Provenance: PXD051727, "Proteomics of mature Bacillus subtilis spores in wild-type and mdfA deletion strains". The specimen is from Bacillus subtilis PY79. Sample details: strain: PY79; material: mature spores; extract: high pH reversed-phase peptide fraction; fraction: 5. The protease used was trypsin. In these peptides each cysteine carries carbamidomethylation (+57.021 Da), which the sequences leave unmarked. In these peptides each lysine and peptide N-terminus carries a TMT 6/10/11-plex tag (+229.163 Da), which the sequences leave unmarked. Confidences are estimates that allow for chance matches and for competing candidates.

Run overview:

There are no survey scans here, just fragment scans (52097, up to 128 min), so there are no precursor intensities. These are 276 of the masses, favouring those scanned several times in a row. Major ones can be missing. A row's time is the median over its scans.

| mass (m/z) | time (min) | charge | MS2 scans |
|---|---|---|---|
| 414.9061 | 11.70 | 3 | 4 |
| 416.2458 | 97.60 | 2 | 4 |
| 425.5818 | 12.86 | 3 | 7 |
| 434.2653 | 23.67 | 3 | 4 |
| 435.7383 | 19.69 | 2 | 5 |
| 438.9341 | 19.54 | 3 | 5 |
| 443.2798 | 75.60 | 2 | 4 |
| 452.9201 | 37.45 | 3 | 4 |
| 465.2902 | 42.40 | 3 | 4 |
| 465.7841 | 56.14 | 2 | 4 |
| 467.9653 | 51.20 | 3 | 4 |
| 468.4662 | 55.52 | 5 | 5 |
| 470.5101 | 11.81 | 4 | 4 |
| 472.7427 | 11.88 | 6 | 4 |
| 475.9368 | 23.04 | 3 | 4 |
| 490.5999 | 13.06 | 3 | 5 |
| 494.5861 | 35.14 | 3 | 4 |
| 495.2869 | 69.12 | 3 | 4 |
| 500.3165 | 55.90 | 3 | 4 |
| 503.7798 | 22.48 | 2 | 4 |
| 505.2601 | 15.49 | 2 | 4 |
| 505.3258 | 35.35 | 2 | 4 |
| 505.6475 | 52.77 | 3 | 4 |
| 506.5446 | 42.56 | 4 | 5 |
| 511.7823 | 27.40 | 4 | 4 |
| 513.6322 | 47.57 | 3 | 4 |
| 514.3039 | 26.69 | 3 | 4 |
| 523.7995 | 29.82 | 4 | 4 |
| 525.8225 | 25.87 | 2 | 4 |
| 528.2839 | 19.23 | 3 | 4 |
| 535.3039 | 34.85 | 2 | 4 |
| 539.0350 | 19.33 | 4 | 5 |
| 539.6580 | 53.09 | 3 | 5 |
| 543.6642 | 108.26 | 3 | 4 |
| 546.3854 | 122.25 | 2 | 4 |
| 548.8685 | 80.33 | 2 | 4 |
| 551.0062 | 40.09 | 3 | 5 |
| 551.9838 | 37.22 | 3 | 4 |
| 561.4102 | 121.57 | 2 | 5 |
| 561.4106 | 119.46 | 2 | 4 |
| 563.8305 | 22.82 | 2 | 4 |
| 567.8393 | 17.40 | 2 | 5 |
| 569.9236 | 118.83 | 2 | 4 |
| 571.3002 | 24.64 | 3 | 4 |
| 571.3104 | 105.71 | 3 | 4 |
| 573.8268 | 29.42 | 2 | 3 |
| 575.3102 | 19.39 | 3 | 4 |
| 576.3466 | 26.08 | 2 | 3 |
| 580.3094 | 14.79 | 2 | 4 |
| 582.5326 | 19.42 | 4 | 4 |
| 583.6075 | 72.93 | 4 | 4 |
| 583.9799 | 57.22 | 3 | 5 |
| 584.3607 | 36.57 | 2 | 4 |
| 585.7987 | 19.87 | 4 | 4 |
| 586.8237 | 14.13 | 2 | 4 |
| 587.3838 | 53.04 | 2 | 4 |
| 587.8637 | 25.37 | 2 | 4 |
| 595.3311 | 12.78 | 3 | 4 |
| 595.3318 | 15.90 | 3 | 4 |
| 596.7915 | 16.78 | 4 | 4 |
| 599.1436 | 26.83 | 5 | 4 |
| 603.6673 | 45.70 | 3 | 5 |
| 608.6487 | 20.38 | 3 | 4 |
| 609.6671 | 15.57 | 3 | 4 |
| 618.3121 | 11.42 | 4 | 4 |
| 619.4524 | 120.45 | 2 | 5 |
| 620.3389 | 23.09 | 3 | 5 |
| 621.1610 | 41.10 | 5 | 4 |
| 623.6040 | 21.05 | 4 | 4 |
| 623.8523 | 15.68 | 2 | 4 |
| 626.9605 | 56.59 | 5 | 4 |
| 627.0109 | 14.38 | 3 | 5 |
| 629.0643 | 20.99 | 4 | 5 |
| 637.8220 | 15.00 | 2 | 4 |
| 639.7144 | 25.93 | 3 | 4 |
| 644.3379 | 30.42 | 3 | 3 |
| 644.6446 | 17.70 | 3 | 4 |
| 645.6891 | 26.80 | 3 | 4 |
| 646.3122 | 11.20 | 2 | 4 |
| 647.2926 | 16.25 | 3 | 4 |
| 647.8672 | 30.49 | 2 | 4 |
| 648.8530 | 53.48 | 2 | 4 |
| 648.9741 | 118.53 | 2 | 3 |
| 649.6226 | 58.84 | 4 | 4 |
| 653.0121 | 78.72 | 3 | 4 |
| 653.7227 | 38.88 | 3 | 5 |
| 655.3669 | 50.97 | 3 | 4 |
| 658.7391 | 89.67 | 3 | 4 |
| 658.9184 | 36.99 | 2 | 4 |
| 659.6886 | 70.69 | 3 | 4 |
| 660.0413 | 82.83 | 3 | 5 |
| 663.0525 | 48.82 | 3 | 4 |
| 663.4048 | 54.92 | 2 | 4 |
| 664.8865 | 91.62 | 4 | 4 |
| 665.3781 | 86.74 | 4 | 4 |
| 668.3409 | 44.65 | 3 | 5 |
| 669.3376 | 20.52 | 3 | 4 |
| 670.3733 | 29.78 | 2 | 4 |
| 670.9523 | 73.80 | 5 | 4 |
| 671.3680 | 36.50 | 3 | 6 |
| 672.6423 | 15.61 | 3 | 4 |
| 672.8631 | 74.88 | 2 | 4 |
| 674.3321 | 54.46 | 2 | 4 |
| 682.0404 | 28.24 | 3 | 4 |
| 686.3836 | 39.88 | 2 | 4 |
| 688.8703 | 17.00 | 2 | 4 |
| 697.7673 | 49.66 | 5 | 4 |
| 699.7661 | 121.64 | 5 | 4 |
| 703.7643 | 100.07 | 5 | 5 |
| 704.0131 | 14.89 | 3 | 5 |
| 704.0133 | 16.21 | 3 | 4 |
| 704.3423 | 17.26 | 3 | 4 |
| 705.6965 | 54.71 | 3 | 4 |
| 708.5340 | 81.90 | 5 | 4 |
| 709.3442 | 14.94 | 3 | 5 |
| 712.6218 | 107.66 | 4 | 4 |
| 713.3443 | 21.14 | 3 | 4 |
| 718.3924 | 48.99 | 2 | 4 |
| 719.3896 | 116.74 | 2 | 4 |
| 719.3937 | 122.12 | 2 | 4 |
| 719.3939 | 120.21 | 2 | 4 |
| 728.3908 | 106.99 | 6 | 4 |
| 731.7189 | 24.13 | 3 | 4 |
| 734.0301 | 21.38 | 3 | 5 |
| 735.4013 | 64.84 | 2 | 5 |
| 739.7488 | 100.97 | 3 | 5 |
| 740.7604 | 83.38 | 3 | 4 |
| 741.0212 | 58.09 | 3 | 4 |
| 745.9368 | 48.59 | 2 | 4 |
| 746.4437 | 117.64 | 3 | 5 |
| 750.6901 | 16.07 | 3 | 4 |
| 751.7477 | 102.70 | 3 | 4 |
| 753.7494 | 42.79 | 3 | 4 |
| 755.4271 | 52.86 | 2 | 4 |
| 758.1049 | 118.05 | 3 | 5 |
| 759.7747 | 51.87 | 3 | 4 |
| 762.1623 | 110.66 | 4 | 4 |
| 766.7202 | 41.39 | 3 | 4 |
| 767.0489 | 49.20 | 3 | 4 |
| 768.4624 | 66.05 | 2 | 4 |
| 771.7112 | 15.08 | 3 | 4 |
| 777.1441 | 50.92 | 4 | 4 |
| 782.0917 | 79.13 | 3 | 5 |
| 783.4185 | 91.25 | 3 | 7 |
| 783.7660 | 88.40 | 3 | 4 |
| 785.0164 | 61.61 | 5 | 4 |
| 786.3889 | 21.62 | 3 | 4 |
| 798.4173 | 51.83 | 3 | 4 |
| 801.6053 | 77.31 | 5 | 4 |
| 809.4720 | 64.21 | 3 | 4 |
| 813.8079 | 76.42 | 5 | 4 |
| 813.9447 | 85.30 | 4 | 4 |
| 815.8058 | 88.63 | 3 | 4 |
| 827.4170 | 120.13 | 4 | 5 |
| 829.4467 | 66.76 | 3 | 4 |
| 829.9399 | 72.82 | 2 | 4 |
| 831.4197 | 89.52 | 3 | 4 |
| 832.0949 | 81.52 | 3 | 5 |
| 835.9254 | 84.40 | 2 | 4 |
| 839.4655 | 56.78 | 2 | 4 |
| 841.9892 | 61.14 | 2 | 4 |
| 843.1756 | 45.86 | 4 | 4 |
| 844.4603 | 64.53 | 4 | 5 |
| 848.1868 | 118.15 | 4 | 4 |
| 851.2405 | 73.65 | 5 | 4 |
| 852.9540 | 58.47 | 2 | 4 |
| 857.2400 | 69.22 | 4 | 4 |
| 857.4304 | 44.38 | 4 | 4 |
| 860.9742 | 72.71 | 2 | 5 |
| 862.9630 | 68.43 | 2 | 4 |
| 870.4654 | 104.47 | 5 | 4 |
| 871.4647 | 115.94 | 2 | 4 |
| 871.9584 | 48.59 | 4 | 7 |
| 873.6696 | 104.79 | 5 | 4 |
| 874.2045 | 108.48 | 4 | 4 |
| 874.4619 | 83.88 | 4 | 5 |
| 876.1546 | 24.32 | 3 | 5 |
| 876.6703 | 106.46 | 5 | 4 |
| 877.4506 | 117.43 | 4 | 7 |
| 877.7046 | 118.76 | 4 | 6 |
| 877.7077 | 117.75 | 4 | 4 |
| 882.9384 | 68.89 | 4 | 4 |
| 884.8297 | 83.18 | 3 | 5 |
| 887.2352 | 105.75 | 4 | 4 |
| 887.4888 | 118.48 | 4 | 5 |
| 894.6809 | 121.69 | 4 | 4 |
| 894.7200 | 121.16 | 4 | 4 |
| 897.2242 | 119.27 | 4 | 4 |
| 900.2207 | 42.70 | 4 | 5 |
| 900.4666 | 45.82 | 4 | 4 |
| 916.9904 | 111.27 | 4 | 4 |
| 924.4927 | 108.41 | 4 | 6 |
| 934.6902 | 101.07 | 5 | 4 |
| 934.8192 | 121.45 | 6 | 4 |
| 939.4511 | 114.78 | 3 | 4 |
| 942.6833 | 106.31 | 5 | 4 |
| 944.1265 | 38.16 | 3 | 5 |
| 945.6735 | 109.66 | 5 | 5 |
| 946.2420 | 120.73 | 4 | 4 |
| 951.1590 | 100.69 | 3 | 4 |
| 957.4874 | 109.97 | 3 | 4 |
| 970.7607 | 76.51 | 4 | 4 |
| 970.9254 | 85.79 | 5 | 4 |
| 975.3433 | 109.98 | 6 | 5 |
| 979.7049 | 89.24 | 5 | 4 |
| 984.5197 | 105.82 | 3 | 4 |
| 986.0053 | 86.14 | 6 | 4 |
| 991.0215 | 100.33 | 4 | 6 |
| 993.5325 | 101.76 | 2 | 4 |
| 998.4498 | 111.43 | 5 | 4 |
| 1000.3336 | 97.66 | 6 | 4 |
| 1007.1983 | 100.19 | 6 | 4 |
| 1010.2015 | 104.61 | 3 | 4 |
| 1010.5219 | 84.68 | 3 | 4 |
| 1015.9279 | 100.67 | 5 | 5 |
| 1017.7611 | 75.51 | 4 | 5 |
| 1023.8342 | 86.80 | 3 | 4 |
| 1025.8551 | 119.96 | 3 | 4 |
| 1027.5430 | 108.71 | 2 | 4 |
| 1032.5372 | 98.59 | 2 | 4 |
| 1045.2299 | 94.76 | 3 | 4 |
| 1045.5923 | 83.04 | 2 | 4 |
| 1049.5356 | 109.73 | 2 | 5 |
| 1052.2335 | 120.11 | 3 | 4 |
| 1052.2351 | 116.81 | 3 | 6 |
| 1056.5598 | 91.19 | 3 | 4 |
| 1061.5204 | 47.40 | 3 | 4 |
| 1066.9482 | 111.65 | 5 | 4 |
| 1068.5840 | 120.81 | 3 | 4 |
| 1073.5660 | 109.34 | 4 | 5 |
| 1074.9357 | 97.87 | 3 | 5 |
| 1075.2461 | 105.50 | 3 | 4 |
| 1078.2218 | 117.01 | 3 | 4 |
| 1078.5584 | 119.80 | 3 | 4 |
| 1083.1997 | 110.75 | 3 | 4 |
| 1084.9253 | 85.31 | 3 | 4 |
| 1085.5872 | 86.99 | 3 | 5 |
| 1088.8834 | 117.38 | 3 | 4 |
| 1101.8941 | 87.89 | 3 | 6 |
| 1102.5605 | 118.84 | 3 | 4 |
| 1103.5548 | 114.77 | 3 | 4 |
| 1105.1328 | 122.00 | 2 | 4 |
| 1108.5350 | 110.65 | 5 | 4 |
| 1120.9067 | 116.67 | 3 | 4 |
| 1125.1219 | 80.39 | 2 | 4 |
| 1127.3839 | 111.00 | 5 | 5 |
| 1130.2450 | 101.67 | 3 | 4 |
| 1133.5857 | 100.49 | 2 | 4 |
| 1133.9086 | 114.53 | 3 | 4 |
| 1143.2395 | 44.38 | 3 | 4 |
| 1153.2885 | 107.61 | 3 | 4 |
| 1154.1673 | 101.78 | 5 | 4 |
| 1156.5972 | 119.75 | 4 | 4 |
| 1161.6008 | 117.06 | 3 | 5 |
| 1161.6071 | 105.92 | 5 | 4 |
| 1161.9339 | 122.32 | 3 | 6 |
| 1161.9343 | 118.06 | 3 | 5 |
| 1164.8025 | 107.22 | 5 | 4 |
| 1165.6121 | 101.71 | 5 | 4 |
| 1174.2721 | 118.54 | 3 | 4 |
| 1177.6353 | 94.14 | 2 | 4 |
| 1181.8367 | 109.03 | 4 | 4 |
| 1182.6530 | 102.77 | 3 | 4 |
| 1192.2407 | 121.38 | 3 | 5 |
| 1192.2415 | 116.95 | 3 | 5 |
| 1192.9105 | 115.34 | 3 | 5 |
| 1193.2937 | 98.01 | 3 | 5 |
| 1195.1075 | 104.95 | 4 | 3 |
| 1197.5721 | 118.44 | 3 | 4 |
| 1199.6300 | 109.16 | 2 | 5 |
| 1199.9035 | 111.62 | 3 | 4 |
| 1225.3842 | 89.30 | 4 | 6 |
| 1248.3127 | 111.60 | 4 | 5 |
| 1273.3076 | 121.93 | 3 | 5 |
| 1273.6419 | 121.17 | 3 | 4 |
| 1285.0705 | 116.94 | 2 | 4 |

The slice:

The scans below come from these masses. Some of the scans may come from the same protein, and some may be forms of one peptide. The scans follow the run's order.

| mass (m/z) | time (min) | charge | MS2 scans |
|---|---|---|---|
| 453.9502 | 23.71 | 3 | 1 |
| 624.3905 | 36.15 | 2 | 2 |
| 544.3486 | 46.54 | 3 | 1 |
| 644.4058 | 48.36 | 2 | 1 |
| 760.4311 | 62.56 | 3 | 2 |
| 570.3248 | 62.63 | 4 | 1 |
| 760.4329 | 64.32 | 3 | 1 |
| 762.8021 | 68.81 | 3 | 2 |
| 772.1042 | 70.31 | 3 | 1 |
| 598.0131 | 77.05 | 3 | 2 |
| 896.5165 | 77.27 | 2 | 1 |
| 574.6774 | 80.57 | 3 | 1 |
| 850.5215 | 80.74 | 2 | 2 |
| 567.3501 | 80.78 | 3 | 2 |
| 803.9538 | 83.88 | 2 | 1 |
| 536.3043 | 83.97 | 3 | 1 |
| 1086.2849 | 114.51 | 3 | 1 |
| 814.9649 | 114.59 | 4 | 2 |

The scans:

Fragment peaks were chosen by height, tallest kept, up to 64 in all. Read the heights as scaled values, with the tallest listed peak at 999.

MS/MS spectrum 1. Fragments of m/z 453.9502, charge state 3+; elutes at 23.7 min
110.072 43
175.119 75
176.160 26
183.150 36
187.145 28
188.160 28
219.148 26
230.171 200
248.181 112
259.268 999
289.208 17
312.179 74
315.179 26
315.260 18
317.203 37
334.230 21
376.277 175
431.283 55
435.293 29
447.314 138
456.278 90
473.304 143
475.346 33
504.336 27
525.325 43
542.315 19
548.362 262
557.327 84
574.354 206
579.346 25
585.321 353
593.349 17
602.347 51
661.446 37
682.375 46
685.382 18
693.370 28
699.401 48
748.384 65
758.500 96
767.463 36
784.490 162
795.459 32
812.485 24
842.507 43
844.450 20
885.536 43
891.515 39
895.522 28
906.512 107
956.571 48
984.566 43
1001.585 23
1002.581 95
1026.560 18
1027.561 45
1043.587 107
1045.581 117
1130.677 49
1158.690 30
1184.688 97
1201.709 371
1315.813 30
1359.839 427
Peaks accounted for:
- y1, 376.28
- y2, 447.31
- y3, 548.36
- y4, 661.45
- y5, 758.50
- b1, 317.20
- b2, 473.30
- b3, 602.35
- b4, 699.40
- b5, 812.49
- b7, 984.57
- b2-NH3, 456.28
- b3-NH3, 585.32
- b4-NH3, 682.38
- b5-NH3, 795.46
- b6-H2O, 895.52
- a1, 289.21
- a3, 574.35
- a5, 784.49
- a7, 956.57
- precursor, 1359.84
- cleaved tag, 230.17
Best hit: SREPITAK - 99%

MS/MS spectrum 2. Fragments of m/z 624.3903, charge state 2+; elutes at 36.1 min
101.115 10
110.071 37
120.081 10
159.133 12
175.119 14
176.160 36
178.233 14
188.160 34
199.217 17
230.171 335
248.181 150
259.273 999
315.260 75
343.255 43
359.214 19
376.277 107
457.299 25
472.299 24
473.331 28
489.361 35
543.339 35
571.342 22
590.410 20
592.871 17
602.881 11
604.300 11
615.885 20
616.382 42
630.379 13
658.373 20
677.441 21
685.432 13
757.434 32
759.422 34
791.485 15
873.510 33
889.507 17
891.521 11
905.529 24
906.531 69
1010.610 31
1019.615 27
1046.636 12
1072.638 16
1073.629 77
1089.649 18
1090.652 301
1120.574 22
Peaks accounted for:
- y1, 376.28
- y2, 489.36
- y3, 590.41
- y4, 677.44
- y5, 791.49
- y6, 905.53
- b1, 343.26
- b2, 457.30
- b3, 571.34
- b4, 658.37
- b5, 759.42
- a1, 315.26
- a4, 630.38
- precursor-NH3^2, 615.89
- cleaved tag, 230.17
Best hit: INNSTIK - 99%

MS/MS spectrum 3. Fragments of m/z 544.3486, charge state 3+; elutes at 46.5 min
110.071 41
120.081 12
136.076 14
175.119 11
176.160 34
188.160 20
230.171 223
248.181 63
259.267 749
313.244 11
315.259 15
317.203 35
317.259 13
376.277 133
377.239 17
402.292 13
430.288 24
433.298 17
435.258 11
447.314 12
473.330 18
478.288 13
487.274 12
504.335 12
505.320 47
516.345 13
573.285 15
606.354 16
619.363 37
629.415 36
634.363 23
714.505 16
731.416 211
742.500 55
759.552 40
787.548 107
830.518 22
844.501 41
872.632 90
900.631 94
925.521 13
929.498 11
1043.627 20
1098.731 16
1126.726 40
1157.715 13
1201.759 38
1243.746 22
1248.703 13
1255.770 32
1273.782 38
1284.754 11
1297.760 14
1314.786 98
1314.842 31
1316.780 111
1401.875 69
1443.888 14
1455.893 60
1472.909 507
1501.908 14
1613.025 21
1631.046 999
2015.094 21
Peaks accounted for:
- y1, 376.28
- y2, 505.32
- y3, 634.36
- y4, 731.42
- y5, 844.50
- y6, 1201.76
- y7, 1314.84
- b1, 317.20
- b2, 430.29
- b3, 787.55
- b4, 900.63
- b6, 1126.73
- b7, 1255.77
- a2, 402.29
- a3, 759.55
- a4, 872.63
- a6, 1098.73
- precursor, 1631.05
- cleaved tag, 230.17
Best hit: SIKLPEEK - 99%

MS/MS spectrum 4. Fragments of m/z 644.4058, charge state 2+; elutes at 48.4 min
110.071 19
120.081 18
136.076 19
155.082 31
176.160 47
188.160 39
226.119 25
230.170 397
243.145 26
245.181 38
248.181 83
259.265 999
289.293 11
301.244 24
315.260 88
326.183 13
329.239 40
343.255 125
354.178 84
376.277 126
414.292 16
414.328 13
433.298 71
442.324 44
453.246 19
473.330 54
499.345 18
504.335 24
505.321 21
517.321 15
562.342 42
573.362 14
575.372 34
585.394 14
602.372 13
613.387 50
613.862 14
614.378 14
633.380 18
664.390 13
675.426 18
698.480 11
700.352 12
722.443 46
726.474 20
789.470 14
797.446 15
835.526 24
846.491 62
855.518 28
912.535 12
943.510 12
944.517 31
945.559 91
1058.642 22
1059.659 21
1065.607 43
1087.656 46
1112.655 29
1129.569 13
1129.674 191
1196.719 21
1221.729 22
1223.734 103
Peaks accounted for:
- y1, 376.28
- y2, 433.30
- y3, 562.34
- y4, 675.43
- y5, 789.47
- y6, 846.49
- y7, 945.56
- b1, 343.26
- b2, 442.32
- b3, 499.35
- b4, 613.39
- b5, 726.47
- b6, 855.52
- b7, 912.54
- a1, 315.26
- a2, 414.33
- a4, 585.39
- a5, 698.48
- cleaved tag, 230.17
Best hit: IVGNIEGK - 99%

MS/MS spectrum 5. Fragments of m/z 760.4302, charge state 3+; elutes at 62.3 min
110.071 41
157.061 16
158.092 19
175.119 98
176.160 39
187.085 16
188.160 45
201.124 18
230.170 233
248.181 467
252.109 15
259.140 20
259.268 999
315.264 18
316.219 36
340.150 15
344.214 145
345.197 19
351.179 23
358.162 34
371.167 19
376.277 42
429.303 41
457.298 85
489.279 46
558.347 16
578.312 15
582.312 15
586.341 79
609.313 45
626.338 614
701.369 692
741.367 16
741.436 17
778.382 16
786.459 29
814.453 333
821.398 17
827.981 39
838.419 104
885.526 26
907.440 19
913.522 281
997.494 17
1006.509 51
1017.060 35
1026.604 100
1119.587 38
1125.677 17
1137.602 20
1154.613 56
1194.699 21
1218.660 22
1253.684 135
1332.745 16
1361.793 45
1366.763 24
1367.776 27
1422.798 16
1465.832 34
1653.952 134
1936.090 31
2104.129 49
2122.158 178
Peaks accounted for:
- y1, 175.12
- y12^2, 626.34
- b1, 344.21
- b2, 457.30
- b3, 586.34
- b4, 701.37
- b5, 814.45
- b6, 913.52
- b7, 1026.60
- b8, 1125.68
- y1-NH3, 158.09
- b9-H2O, 1194.70
- a1, 316.22
- a2, 429.30
- a3, 558.35
- a5, 786.46
- a6, 885.53
- int VT, 201.12
- int HGG, 252.11
- int LED-H2O, 340.15
- int HGGV, 351.18
- int LED, 358.16
- immonium H, 110.07
- cleaved tag, 230.17
Best hit: NLEDIVIVSPDHGGVTRAR selected as M+2 - 90%

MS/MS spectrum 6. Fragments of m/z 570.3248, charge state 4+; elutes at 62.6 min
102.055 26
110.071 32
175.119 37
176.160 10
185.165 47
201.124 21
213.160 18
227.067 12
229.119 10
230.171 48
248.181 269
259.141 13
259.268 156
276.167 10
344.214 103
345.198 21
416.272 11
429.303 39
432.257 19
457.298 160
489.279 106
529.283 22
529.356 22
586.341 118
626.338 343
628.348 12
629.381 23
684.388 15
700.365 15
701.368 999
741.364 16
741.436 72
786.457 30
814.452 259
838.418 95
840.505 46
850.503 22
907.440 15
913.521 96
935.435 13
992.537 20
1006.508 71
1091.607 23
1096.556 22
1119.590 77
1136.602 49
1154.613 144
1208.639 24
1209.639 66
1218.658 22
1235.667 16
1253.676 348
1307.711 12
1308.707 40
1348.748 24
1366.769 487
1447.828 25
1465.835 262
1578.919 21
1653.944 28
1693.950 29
Peaks accounted for:
- y1, 175.12
- y12^2, 626.34
- b1, 344.21
- b2, 457.30
- b3, 586.34
- b4, 701.37
- b5, 814.45
- b6, 913.52
- a2, 429.30
- a5, 786.46
- int IV-CO, 185.17
- int VT, 201.12
- int IV, 213.16
- int DI, 229.12
- immonium E, 102.06
- immonium H, 110.07
- cleaved tag, 230.17
Best hit: NLEDIVIVSPDHGGVTRAR selected as M+1 - 85%

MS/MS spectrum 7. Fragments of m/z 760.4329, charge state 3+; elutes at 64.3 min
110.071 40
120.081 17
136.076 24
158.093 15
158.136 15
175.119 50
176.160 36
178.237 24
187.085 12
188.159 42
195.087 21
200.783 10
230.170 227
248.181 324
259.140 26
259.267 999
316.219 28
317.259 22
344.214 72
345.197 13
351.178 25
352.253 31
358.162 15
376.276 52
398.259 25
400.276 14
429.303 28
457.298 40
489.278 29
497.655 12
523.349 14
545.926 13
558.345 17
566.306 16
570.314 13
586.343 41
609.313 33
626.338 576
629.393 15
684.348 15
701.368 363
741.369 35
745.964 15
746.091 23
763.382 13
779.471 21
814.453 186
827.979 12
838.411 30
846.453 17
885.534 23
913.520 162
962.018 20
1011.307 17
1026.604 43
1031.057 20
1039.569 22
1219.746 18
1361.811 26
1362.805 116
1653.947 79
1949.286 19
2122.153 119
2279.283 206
Peaks accounted for:
- y1, 175.12
- y12^2, 626.34
- b1, 344.21
- b2, 457.30
- b3, 586.34
- b4, 701.37
- b5, 814.45
- b6, 913.52
- b7, 1026.60
- y1-NH3, 158.09
- b4-NH3, 684.35
- a1, 316.22
- a2, 429.30
- a3, 558.35
- int HGGV, 351.18
- int LED, 358.16
- immonium H, 110.07
- cleaved tag, 230.17
Best hit: NLEDIVIVSPDHGGVTRAR selected as M+2 - 85%

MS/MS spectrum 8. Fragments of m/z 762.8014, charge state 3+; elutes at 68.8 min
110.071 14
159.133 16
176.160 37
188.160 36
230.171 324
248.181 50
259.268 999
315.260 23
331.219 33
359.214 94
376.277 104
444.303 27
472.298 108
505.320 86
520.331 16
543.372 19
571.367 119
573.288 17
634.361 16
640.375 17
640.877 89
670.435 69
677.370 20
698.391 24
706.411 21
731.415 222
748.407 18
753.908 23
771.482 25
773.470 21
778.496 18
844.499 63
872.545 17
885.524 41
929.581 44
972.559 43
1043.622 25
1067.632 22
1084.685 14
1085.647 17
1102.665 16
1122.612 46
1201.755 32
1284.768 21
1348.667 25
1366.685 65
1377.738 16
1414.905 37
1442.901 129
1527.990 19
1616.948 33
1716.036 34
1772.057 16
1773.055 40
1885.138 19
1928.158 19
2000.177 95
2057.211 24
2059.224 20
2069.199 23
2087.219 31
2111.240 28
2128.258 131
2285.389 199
Against scan 3, the neutral mass is about 655.36 Da heavier. Shared peaks include that scan's y1, y2, y3, y4, y5 and y6. Shifted by that mass: scan 3's b1 to 972.56 (b7 here), b2 to 1085.65 (b8 here), b3 to 1442.90 (b9 here).
Peaks accounted for:
- y1, 376.28
- y2, 505.32
- y3, 634.36
- y4, 731.42
- y5, 844.50
- y6, 1201.76
- y11, 1716.04
- b1, 359.21
- b2, 472.30
- b3, 571.37
- b4, 670.44
- b5, 771.48
- b6, 885.52
- b7, 972.56
- b8, 1085.65
- b9, 1442.90
- b10^2, 778.50
- b8-H2O, 1067.63
- a1, 331.22
- a2, 444.30
- a3, 543.37
- a9, 1414.91
- cleaved tag, 230.17
Best hit: ELVVTNSIKLPEEK - 99%

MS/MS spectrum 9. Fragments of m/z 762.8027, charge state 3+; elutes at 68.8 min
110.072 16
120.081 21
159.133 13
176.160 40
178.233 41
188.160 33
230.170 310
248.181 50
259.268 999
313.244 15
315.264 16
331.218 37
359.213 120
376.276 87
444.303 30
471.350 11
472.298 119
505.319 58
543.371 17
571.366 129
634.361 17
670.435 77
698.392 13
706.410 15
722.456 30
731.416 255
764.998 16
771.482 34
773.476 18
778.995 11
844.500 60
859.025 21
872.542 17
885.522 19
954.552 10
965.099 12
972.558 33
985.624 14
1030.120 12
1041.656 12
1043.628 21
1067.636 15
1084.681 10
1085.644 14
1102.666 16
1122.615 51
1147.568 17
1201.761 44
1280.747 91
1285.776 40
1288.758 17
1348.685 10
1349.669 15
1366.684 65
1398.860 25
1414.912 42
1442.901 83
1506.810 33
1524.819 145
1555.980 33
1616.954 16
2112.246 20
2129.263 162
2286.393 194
The same precursor as scan 8 and at about the same time. The peaks in common include that scan's b8, b9, y1, y2, y3, y4, y5 and y6.
Peaks accounted for:
- y1, 376.28
- y2, 505.32
- y3, 634.36
- y4, 731.42
- y5, 844.50
- y6, 1201.76
- y10, 1616.95
- b1, 359.21
- b2, 472.30
- b3, 571.37
- b4, 670.44
- b5, 771.48
- b6, 885.52
- b7, 972.56
- b8, 1085.64
- b9, 1442.90
- b10, 1555.98
- b7-H2O, 954.55
- b8-H2O, 1067.64
- a1, 331.22
- a2, 444.30
- a3, 543.37
- a9, 1414.91
- precursor, 2286.39
- cleaved tag, 230.17
Best hit: ELVVTNSIKLPEEK - 99%

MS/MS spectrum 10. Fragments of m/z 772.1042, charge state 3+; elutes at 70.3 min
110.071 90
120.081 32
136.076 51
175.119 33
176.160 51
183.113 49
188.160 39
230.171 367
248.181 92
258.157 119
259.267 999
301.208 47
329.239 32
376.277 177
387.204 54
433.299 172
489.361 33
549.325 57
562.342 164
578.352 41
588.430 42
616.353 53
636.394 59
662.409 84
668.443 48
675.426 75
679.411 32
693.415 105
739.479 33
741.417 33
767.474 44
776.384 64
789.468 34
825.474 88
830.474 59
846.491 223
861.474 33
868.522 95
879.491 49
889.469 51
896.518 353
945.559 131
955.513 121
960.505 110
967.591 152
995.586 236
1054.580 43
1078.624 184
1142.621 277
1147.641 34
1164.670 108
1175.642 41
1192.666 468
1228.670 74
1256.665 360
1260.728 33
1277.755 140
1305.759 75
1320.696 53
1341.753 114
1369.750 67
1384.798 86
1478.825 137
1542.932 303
Compared with scan 4, the neutral mass is about 1026.49 Da heavier. Recurring here: that scan's y1, y2, y3, y4, y5, y6 and y7. Shifted by that mass: that scan's b1 to 1369.75 (b10 here).
Peaks accounted for:
- y1, 376.28
- y2, 433.30
- y3, 562.34
- y4, 675.43
- y5, 789.47
- y6, 846.49
- y7, 945.56
- b5, 767.47
- b6, 896.52
- b7, 995.59
- b8, 1142.62
- b9, 1256.67
- b10, 1369.75
- b4-NH3, 679.41
- b6-NH3, 879.49
- b8-CH4SO, 1078.62
- b9-CH4SO, 1192.67
- b10-CH4SO, 1305.76
- a5, 739.48
- a6, 868.52
- a7, 967.59
- a9, 1228.67
- a10, 1341.75
- cleaved tag, 230.17
Best hit: RPNVAEVM(ox)NIVGNIEGK - 99%

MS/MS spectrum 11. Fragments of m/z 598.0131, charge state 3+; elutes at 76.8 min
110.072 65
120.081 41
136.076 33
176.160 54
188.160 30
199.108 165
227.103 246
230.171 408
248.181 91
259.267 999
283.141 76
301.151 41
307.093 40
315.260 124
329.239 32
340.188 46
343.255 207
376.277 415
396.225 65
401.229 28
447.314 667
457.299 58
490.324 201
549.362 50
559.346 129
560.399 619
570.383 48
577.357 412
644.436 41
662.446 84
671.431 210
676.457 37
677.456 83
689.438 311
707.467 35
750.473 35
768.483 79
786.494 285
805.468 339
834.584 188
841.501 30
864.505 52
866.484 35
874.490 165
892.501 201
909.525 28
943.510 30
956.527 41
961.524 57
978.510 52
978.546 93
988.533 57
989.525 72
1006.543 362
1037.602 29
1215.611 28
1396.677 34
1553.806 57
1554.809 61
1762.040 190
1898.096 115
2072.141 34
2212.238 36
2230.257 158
Peaks accounted for:
- y1, 376.28
- y2, 447.31
- y3, 560.40
- y4, 689.44
- y5, 786.49
- b1, 343.26
- b2, 490.32
- b3, 577.36
- b5, 805.47
- b6, 892.50
- b7, 1006.54
- y4-H2O, 671.43
- y5-H2O, 768.48
- b3-H2O, 559.35
- b6-H2O, 874.49
- b7-H2O, 988.53
- b7-NH3, 989.53
- b9-NH3, 1215.61
- a1, 315.26
- a3, 549.36
- a6, 864.51
- a7, 978.55
- int PE-CO, 199.11
- int PE, 227.10
- int PEL, 340.19
- immonium F, 120.08
- cleaved tag, 230.17
Best hit: IFSLN(deam)SNPELAK - 98%

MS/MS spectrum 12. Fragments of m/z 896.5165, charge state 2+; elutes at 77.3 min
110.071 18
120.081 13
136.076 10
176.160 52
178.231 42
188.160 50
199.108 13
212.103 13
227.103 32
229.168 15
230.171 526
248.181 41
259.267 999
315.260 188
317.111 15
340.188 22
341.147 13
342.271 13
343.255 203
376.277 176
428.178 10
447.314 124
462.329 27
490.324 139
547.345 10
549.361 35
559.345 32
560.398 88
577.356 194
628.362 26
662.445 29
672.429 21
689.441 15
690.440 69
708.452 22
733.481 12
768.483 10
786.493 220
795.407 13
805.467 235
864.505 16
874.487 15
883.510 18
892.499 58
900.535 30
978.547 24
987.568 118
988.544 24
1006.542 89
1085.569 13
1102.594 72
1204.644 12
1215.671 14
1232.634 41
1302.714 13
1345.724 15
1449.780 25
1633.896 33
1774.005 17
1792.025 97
The same neutral mass as scan 11, in a different charge state and at about the same time. Shared peaks include that scan's b5, b6, b7, y1, y2, y3, y4 and y5.
Peaks accounted for:
- y1, 376.28
- y2, 447.31
- y3, 560.40
- y4, 689.44
- y5, 786.49
- y6, 900.54
- y7, 987.57
- y8, 1102.59
- y9, 1215.67
- y10, 1302.71
- y11, 1449.78
- b1, 343.26
- b2, 490.32
- b3, 577.36
- b4, 690.44
- b5, 805.47
- b6, 892.50
- b7, 1006.54
- b9, 1232.63
- b10, 1345.72
- y5-H2O, 768.48
- y6-NH3, 883.51
- b3-H2O, 559.35
- b4-H2O, 672.43
- b6-H2O, 874.49
- a1, 315.26
- a2, 462.33
- a3, 549.36
- a4, 662.45
- a6, 864.51
- a7, 978.55
- a9, 1204.64
- precursor, 1792.03
- int PE-CO, 199.11
- int NP, 212.10
- int PE, 227.10
- int N(deam)SN, 317.11
- int PEL, 340.19
- int NPE, 341.15
- int SNPE, 428.18
- immonium F, 120.08
- cleaved tag, 230.17
Best hit: IFSLN(deam)SNPELAK - 99%

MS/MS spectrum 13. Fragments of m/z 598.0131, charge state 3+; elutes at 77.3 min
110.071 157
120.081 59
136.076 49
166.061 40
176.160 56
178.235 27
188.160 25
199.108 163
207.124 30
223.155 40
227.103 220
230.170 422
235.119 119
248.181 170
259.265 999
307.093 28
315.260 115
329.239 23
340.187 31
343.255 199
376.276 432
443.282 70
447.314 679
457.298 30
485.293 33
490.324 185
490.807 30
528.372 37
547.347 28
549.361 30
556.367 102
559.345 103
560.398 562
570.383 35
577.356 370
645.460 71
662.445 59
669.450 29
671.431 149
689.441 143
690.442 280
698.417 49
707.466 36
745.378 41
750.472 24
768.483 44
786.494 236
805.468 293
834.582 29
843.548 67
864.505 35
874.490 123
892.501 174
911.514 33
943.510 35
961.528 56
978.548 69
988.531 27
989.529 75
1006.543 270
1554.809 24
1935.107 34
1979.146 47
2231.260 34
The same precursor as scan 11. The peaks in common include that scan's b5, b6, b7, y1, y2, y3, y4 and y5.
Peaks accounted for:
- y1, 376.28
- y2, 447.31
- y3, 560.40
- y4, 689.44
- y5, 786.49
- b1, 343.26
- b2, 490.32
- b3, 577.36
- b4, 690.44
- b5, 805.47
- b6, 892.50
- b7, 1006.54
- y4-H2O, 671.43
- y5-H2O, 768.48
- b3-H2O, 559.35
- b6-H2O, 874.49
- b7-H2O, 988.53
- a1, 315.26
- a3, 549.36
- a4, 662.45
- a6, 864.51
- a7, 978.55
- int PE-CO, 199.11
- int PE, 227.10
- int PEL, 340.19
- immonium F, 120.08
- cleaved tag, 230.17
Best hit: IFSLN(deam)SNPELAK - 99%

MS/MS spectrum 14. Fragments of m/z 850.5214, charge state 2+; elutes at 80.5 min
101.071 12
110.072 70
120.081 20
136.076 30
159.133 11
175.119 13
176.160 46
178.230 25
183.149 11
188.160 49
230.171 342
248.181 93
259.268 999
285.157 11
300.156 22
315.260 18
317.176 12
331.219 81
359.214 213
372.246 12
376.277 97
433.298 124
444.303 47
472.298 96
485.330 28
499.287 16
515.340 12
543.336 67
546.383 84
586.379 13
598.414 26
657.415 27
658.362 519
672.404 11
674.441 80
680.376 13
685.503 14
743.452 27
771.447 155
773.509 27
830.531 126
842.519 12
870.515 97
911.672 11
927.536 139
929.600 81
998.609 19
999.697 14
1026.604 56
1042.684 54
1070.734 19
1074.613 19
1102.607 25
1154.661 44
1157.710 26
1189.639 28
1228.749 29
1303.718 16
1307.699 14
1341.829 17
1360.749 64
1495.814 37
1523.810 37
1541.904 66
Peaks accounted for:
- y1, 376.28
- y2, 433.30
- y3, 546.38
- y4, 674.44
- y5, 773.51
- y6, 830.53
- y7, 929.60
- y8, 1042.68
- y9, 1157.71
- y10, 1228.75
- y11, 1341.83
- b1, 359.21
- b2, 472.30
- b3, 543.34
- b4, 658.36
- b5, 771.45
- b6, 870.52
- b7, 927.54
- b8, 1026.60
- b9, 1154.66
- y4-NH3, 657.42
- a1, 331.22
- a2, 444.30
- a3, 515.34
- a5, 743.45
- a6, 842.52
- a8, 998.61
- int GVQ, 285.16
- int IAD, 300.16
- immonium Q, 101.07
- cleaved tag, 230.17
Best hit: EIADIVGVQLGK - 99%

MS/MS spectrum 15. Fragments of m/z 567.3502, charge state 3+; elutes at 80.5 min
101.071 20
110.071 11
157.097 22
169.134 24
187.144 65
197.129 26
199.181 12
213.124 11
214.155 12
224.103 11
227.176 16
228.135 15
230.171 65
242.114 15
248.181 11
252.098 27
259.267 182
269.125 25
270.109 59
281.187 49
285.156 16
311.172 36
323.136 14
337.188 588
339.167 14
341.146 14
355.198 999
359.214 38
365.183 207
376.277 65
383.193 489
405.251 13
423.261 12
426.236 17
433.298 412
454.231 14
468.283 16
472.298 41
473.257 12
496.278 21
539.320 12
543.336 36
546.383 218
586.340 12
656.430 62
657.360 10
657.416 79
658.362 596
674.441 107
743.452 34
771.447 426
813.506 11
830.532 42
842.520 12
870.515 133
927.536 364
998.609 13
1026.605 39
The same neutral mass as scan 14, in a different charge state and at about the same time. Shared peaks include scan 14's b6, b7, b8, y1, y2, y3, y4 and y6.
Peaks accounted for:
- y1, 376.28
- y2, 433.30
- y3, 546.38
- y4, 674.44
- y6, 830.53
- b1, 359.21
- b2, 472.30
- b3, 543.34
- b4, 658.36
- b5, 771.45
- b6, 870.52
- b7, 927.54
- b8, 1026.61
- y4-H2O, 656.43
- y4-NH3, 657.42
- y6-NH3, 813.51
- a5, 743.45
- a6, 842.52
- a8, 998.61
- int VG, 157.10
- int VQ, 228.14
- int GVQ, 285.16
- immonium Q, 101.07
- cleaved tag, 230.17
Best hit: EIADIVGVQLGK - 99%

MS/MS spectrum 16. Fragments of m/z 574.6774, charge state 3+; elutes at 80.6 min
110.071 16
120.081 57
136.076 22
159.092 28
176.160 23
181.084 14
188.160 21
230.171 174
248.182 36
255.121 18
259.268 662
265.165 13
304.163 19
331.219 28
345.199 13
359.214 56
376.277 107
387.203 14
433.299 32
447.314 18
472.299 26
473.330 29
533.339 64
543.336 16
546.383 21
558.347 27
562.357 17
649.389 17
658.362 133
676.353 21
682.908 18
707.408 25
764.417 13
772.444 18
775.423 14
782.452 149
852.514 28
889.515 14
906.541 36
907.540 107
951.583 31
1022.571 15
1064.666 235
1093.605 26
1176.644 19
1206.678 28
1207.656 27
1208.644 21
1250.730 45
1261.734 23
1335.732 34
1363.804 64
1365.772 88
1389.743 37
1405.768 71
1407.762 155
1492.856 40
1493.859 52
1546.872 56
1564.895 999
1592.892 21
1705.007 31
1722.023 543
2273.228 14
Peaks accounted for: nothing assigned
Best hit: unknown

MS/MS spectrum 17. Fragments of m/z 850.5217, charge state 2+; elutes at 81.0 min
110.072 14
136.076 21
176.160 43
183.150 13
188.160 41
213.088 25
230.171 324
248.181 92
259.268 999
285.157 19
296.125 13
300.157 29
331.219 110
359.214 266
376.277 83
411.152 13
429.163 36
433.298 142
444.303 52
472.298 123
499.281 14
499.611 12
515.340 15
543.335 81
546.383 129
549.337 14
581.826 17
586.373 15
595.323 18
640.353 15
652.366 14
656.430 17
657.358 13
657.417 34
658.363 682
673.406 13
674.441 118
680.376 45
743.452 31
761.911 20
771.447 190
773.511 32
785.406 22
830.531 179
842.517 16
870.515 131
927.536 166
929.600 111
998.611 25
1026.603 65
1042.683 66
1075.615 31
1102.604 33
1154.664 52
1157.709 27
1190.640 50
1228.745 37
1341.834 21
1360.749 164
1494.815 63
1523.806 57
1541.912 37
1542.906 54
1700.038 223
The same neutral mass as scan 15, at another charge and at about the same time. Shared peaks include scan 15's b6, b7, b8, y1, y2, y3, y4 and y6.
Peaks accounted for:
- y1, 376.28
- y2, 433.30
- y3, 546.38
- y4, 674.44
- y5, 773.51
- y6, 830.53
- y7, 929.60
- y8, 1042.68
- y9, 1157.71
- y10, 1228.75
- y11, 1341.83
- b1, 359.21
- b2, 472.30
- b3, 543.34
- b4, 658.36
- b5, 771.45
- b6, 870.52
- b7, 927.54
- b8, 1026.60
- b9, 1154.66
- y4-H2O, 656.43
- y4-NH3, 657.42
- b4-H2O, 640.35
- a1, 331.22
- a2, 444.30
- a3, 515.34
- a5, 743.45
- a6, 842.52
- a8, 998.61
- precursor, 1700.04
- int GVQ, 285.16
- int IAD, 300.16
- cleaved tag, 230.17
Best hit: EIADIVGVQLGK - 99%

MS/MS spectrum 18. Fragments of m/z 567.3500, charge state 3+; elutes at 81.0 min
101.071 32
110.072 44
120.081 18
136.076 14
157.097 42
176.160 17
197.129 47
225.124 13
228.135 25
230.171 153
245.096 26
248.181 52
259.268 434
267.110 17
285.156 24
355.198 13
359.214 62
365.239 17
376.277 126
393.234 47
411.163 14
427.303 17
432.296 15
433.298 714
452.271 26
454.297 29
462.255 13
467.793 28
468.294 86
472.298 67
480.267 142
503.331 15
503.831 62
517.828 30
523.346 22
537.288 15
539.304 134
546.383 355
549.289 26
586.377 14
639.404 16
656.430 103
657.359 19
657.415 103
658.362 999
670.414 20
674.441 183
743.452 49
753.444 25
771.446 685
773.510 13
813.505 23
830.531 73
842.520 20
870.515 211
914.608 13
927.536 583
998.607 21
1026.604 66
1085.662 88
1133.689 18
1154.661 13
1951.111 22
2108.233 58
The same neutral mass as scan 14, at another charge. The peaks in common include that scan's b8, b9, y1, y2, y3, y4, y5 and y6.
Peaks accounted for:
- y1, 376.28
- y2, 433.30
- y3, 546.38
- y4, 674.44
- y5, 773.51
- y6, 830.53
- b1, 359.21
- b2, 472.30
- b4, 658.36
- b5, 771.45
- b6, 870.52
- b7, 927.54
- b8, 1026.60
- b9, 1154.66
- y4-H2O, 656.43
- y4-NH3, 657.42
- y6-NH3, 813.51
- a5, 743.45
- a6, 842.52
- a8, 998.61
- int VG, 157.10
- int VQ, 228.14
- int GVQ, 285.16
- immonium Q, 101.07
- cleaved tag, 230.17
Best hit: EIADIVGVQLGK - 99%

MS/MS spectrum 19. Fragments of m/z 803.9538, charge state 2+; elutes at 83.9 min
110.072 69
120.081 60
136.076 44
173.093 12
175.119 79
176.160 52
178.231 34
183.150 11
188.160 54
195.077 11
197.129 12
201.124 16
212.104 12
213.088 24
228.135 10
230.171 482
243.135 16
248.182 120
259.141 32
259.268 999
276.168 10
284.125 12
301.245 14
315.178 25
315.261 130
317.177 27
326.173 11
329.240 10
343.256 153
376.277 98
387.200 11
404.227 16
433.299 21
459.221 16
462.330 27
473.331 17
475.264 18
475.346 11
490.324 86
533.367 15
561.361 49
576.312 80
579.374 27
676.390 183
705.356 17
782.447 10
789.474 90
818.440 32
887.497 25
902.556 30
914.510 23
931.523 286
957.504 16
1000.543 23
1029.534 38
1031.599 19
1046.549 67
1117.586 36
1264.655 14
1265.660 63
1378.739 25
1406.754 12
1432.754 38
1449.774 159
Peaks accounted for:
- y1, 175.12
- y2, 276.17
- y4, 404.23
- y5, 475.26
- y6, 576.31
- y7, 705.36
- y8, 818.44
- y9, 931.52
- y10, 1046.55
- y11, 1117.59
- y12, 1264.66
- b1, 343.26
- b2, 490.32
- b3, 561.36
- b4, 676.39
- b5, 789.47
- b6, 902.56
- b7, 1031.60
- y2-NH3, 259.14
- y4-NH3, 387.20
- y10-NH3, 1029.53
- a1, 315.26
- a2, 462.33
- a3, 533.37
- immonium F, 120.08
- cleaved tag, 230.17
Best hit: LFAN(deam)LLETAGATR - 99%

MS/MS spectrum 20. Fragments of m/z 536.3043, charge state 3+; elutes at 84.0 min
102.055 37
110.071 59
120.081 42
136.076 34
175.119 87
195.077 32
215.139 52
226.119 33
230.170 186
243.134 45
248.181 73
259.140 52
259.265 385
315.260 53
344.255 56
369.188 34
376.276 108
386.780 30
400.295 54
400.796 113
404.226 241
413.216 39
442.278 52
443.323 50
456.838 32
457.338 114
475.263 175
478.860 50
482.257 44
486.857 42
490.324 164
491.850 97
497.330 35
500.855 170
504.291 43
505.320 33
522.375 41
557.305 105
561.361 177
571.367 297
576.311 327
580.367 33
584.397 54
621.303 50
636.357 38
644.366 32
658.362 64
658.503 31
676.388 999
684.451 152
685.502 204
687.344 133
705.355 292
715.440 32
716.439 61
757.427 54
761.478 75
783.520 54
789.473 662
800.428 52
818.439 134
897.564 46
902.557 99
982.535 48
Same neutral mass as scan 19, in a different charge state and at about the same time. Shared peaks include scan 19's b5, b6, y1, y4, y5, y6, y7 and y8.
Peaks accounted for:
- y1, 175.12
- y4, 404.23
- y5, 475.26
- y6, 576.31
- y7, 705.36
- y8, 818.44
- b2, 490.32
- b3, 561.36
- b4, 676.39
- b5, 789.47
- b6, 902.56
- y2-NH3, 259.14
- y7-H2O, 687.34
- y8-H2O, 800.43
- a1, 315.26
- a5, 761.48
- int LE-CO, 215.14
- int LE, 243.13
- immonium E, 102.06
- immonium F, 120.08
- cleaved tag, 230.17
Best hit: LFAN(deam)LLETAGATR - 99%

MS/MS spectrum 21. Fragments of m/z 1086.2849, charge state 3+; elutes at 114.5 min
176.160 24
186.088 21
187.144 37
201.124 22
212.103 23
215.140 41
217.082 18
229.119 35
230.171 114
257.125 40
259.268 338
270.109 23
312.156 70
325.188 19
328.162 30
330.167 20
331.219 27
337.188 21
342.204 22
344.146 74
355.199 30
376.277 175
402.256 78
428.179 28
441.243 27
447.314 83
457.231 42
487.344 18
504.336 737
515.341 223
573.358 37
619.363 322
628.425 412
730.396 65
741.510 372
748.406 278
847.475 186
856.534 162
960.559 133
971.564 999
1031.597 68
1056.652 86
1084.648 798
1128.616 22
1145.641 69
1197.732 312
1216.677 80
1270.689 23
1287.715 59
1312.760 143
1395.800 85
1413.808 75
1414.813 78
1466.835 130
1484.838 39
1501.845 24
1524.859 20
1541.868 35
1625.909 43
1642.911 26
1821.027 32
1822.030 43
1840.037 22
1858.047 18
Peaks accounted for:
- y1, 376.28
- y2, 447.31
- y3, 504.34
- y4, 619.36
- y5, 748.41
- y6, 847.48
- y7, 960.56
- y8, 1031.60
- y9, 1145.64
- y10, 1216.68
- y11, 1287.72
- y13, 1501.85
- b1, 331.22
- b2, 402.26
- b3, 515.34
- b4, 628.43
- b5, 741.51
- b6, 856.53
- b7, 971.56
- b8, 1084.65
- b9, 1197.73
- b10, 1312.76
- b11, 1413.81
- b12, 1484.84
- b13, 1541.87
- b14, 1642.91
- y5-H2O, 730.40
- y9-NH3, 1128.62
- y11-NH3, 1270.69
- b11-H2O, 1395.80
- b12-H2O, 1466.84
- a3, 487.34
- a8, 1056.65
- int AN, 186.09
- int TI-CO, 187.14
- int ID-CO, 201.12
- int TI, 215.14
- int DT, 217.08
- int ID, 229.12
- int AAN, 257.13
- int IDT-H2O, 312.16
- int AANA, 328.16
- int IDT, 330.17
- int LID, 342.20
- int IDD, 344.15
- int LIDD, 457.23
- cleaved tag, 230.17
- b11 isotope, 1414.81
Best hit: TAILIDDIIDTAGTITLAANALVEN(deam)GAK - 99%

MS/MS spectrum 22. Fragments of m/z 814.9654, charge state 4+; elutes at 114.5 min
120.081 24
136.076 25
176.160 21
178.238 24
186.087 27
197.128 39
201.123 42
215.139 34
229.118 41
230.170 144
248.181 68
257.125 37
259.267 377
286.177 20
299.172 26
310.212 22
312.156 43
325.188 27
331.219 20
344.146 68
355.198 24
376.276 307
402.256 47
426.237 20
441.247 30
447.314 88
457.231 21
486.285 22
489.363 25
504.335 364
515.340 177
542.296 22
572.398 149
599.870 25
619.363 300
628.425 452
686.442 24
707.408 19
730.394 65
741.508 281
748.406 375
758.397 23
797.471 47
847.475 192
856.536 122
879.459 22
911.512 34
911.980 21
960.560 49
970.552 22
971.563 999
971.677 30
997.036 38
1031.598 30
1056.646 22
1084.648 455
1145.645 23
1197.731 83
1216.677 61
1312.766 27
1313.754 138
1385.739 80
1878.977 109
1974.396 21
Same neutral mass as scan 21, in a different charge state and at about the same time. The peaks in common include that scan's y3, y4, y5, y6, y7, y8, y9 and y10.
Peaks accounted for:
- y1, 376.28
- y2, 447.31
- y3, 504.34
- y4, 619.36
- y5, 748.41
- y6, 847.48
- y7, 960.56
- y8, 1031.60
- y9, 1145.65
- y10, 1216.68
- b1, 331.22
- b2, 402.26
- b3, 515.34
- b4, 628.43
- b5, 741.51
- b6, 856.54
- b7, 971.56
- b8, 1084.65
- b9, 1197.73
- b10, 1312.77
- y5-H2O, 730.39
- a8, 1056.65
- int AN, 186.09
- int TI-H2O, 197.13
- int ID-CO, 201.12
- int TI, 215.14
- int ID, 229.12
- int AAN, 257.13
- int TLA, 286.18
- int NAL, 299.17
- int IDD, 344.15
- int LIDD, 457.23
- cleaved tag, 230.17
Best hit: TAILIDDIIDTAGTITLAANALVEN(deam)GAK - 99%

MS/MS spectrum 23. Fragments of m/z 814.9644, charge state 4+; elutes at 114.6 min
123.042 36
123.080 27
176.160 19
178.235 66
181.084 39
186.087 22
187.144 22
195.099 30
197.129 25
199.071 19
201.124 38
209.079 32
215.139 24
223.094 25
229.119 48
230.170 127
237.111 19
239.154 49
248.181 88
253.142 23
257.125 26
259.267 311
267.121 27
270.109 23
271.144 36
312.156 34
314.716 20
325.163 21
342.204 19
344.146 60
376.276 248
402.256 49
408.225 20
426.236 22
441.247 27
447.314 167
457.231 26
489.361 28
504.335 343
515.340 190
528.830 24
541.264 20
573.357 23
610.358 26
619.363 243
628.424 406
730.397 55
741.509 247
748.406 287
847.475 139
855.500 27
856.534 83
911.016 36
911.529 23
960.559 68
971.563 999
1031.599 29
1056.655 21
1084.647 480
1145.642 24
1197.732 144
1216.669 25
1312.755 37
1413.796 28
The same precursor as scan 22 and at about the same time. The peaks in common include that scan's y3, y4, y5, y6, y7, y8, y9 and y10.
Peaks accounted for:
- y1, 376.28
- y2, 447.31
- y3, 504.34
- y4, 619.36
- y5, 748.41
- y6, 847.48
- y7, 960.56
- y8, 1031.60
- y9, 1145.64
- y10, 1216.67
- b2, 402.26
- b3, 515.34
- b4, 628.42
- b5, 741.51
- b6, 856.53
- b7, 971.56
- b8, 1084.65
- b9, 1197.73
- b10, 1312.76
- b11, 1413.80
- y5-H2O, 730.40
- a8, 1056.66
- int AN, 186.09
- int TI-CO, 187.14
- int TI-H2O, 197.13
- int ID-CO, 201.12
- int TI, 215.14
- int ID, 229.12
- int AAN, 257.13
- int LID, 342.20
- int IDD, 344.15
- int LIDD, 457.23
- cleaved tag, 230.17
Best hit: TAILIDDIIDTAGTITLAANALVEN(deam)GAK - 99%

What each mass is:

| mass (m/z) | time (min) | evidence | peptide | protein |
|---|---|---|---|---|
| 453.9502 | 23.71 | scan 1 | SREPITAK | prs |
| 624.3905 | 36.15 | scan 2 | INNSTIK | prs |
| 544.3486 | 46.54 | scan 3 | SIKLPEEK | prs |
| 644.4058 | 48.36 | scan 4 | IVGNIEGK | prs |
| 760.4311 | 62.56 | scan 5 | NLEDIVIVSPDHGGVTRAR selected as M+2 | prs |
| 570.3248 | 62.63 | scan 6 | NLEDIVIVSPDHGGVTRAR selected as M+1 | prs |
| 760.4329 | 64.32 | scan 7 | NLEDIVIVSPDHGGVTRAR selected as M+2 | prs |
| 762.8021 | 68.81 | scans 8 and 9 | ELVVTNSIKLPEEK | prs |
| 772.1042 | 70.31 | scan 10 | RPNVAEVM(ox)NIVGNIEGK | prs |
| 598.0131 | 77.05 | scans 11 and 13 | IFSLN(deam)SNPELAK | prs |
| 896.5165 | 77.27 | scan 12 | IFSLN(deam)SNPELAK | prs |
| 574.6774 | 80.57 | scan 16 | unknown | - |
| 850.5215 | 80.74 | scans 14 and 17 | EIADIVGVQLGK | prs |
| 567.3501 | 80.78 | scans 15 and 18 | EIADIVGVQLGK | prs |
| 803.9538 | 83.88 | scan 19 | LFAN(deam)LLETAGATR | prs |
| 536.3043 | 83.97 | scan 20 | LFAN(deam)LLETAGATR | prs |
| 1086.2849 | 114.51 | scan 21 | TAILIDDIIDTAGTITLAANALVEN(deam)GAK | prs |
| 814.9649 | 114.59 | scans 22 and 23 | TAILIDDIIDTAGTITLAANALVEN(deam)GAK | prs |

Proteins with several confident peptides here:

- Scans 1, 2, 3, 4, 5, 6, 7, 8, 9, 10, 11, 12, 13, 14, 15, 17, 18, 19, 20, 21, 22 and 23: 11 peptides of Ribose-phosphate pyrophosphokinase (prs, P14193). These scans cover residues 12-35, 109-129, 165-183, 202-246 and 265-285 of its 317 residues.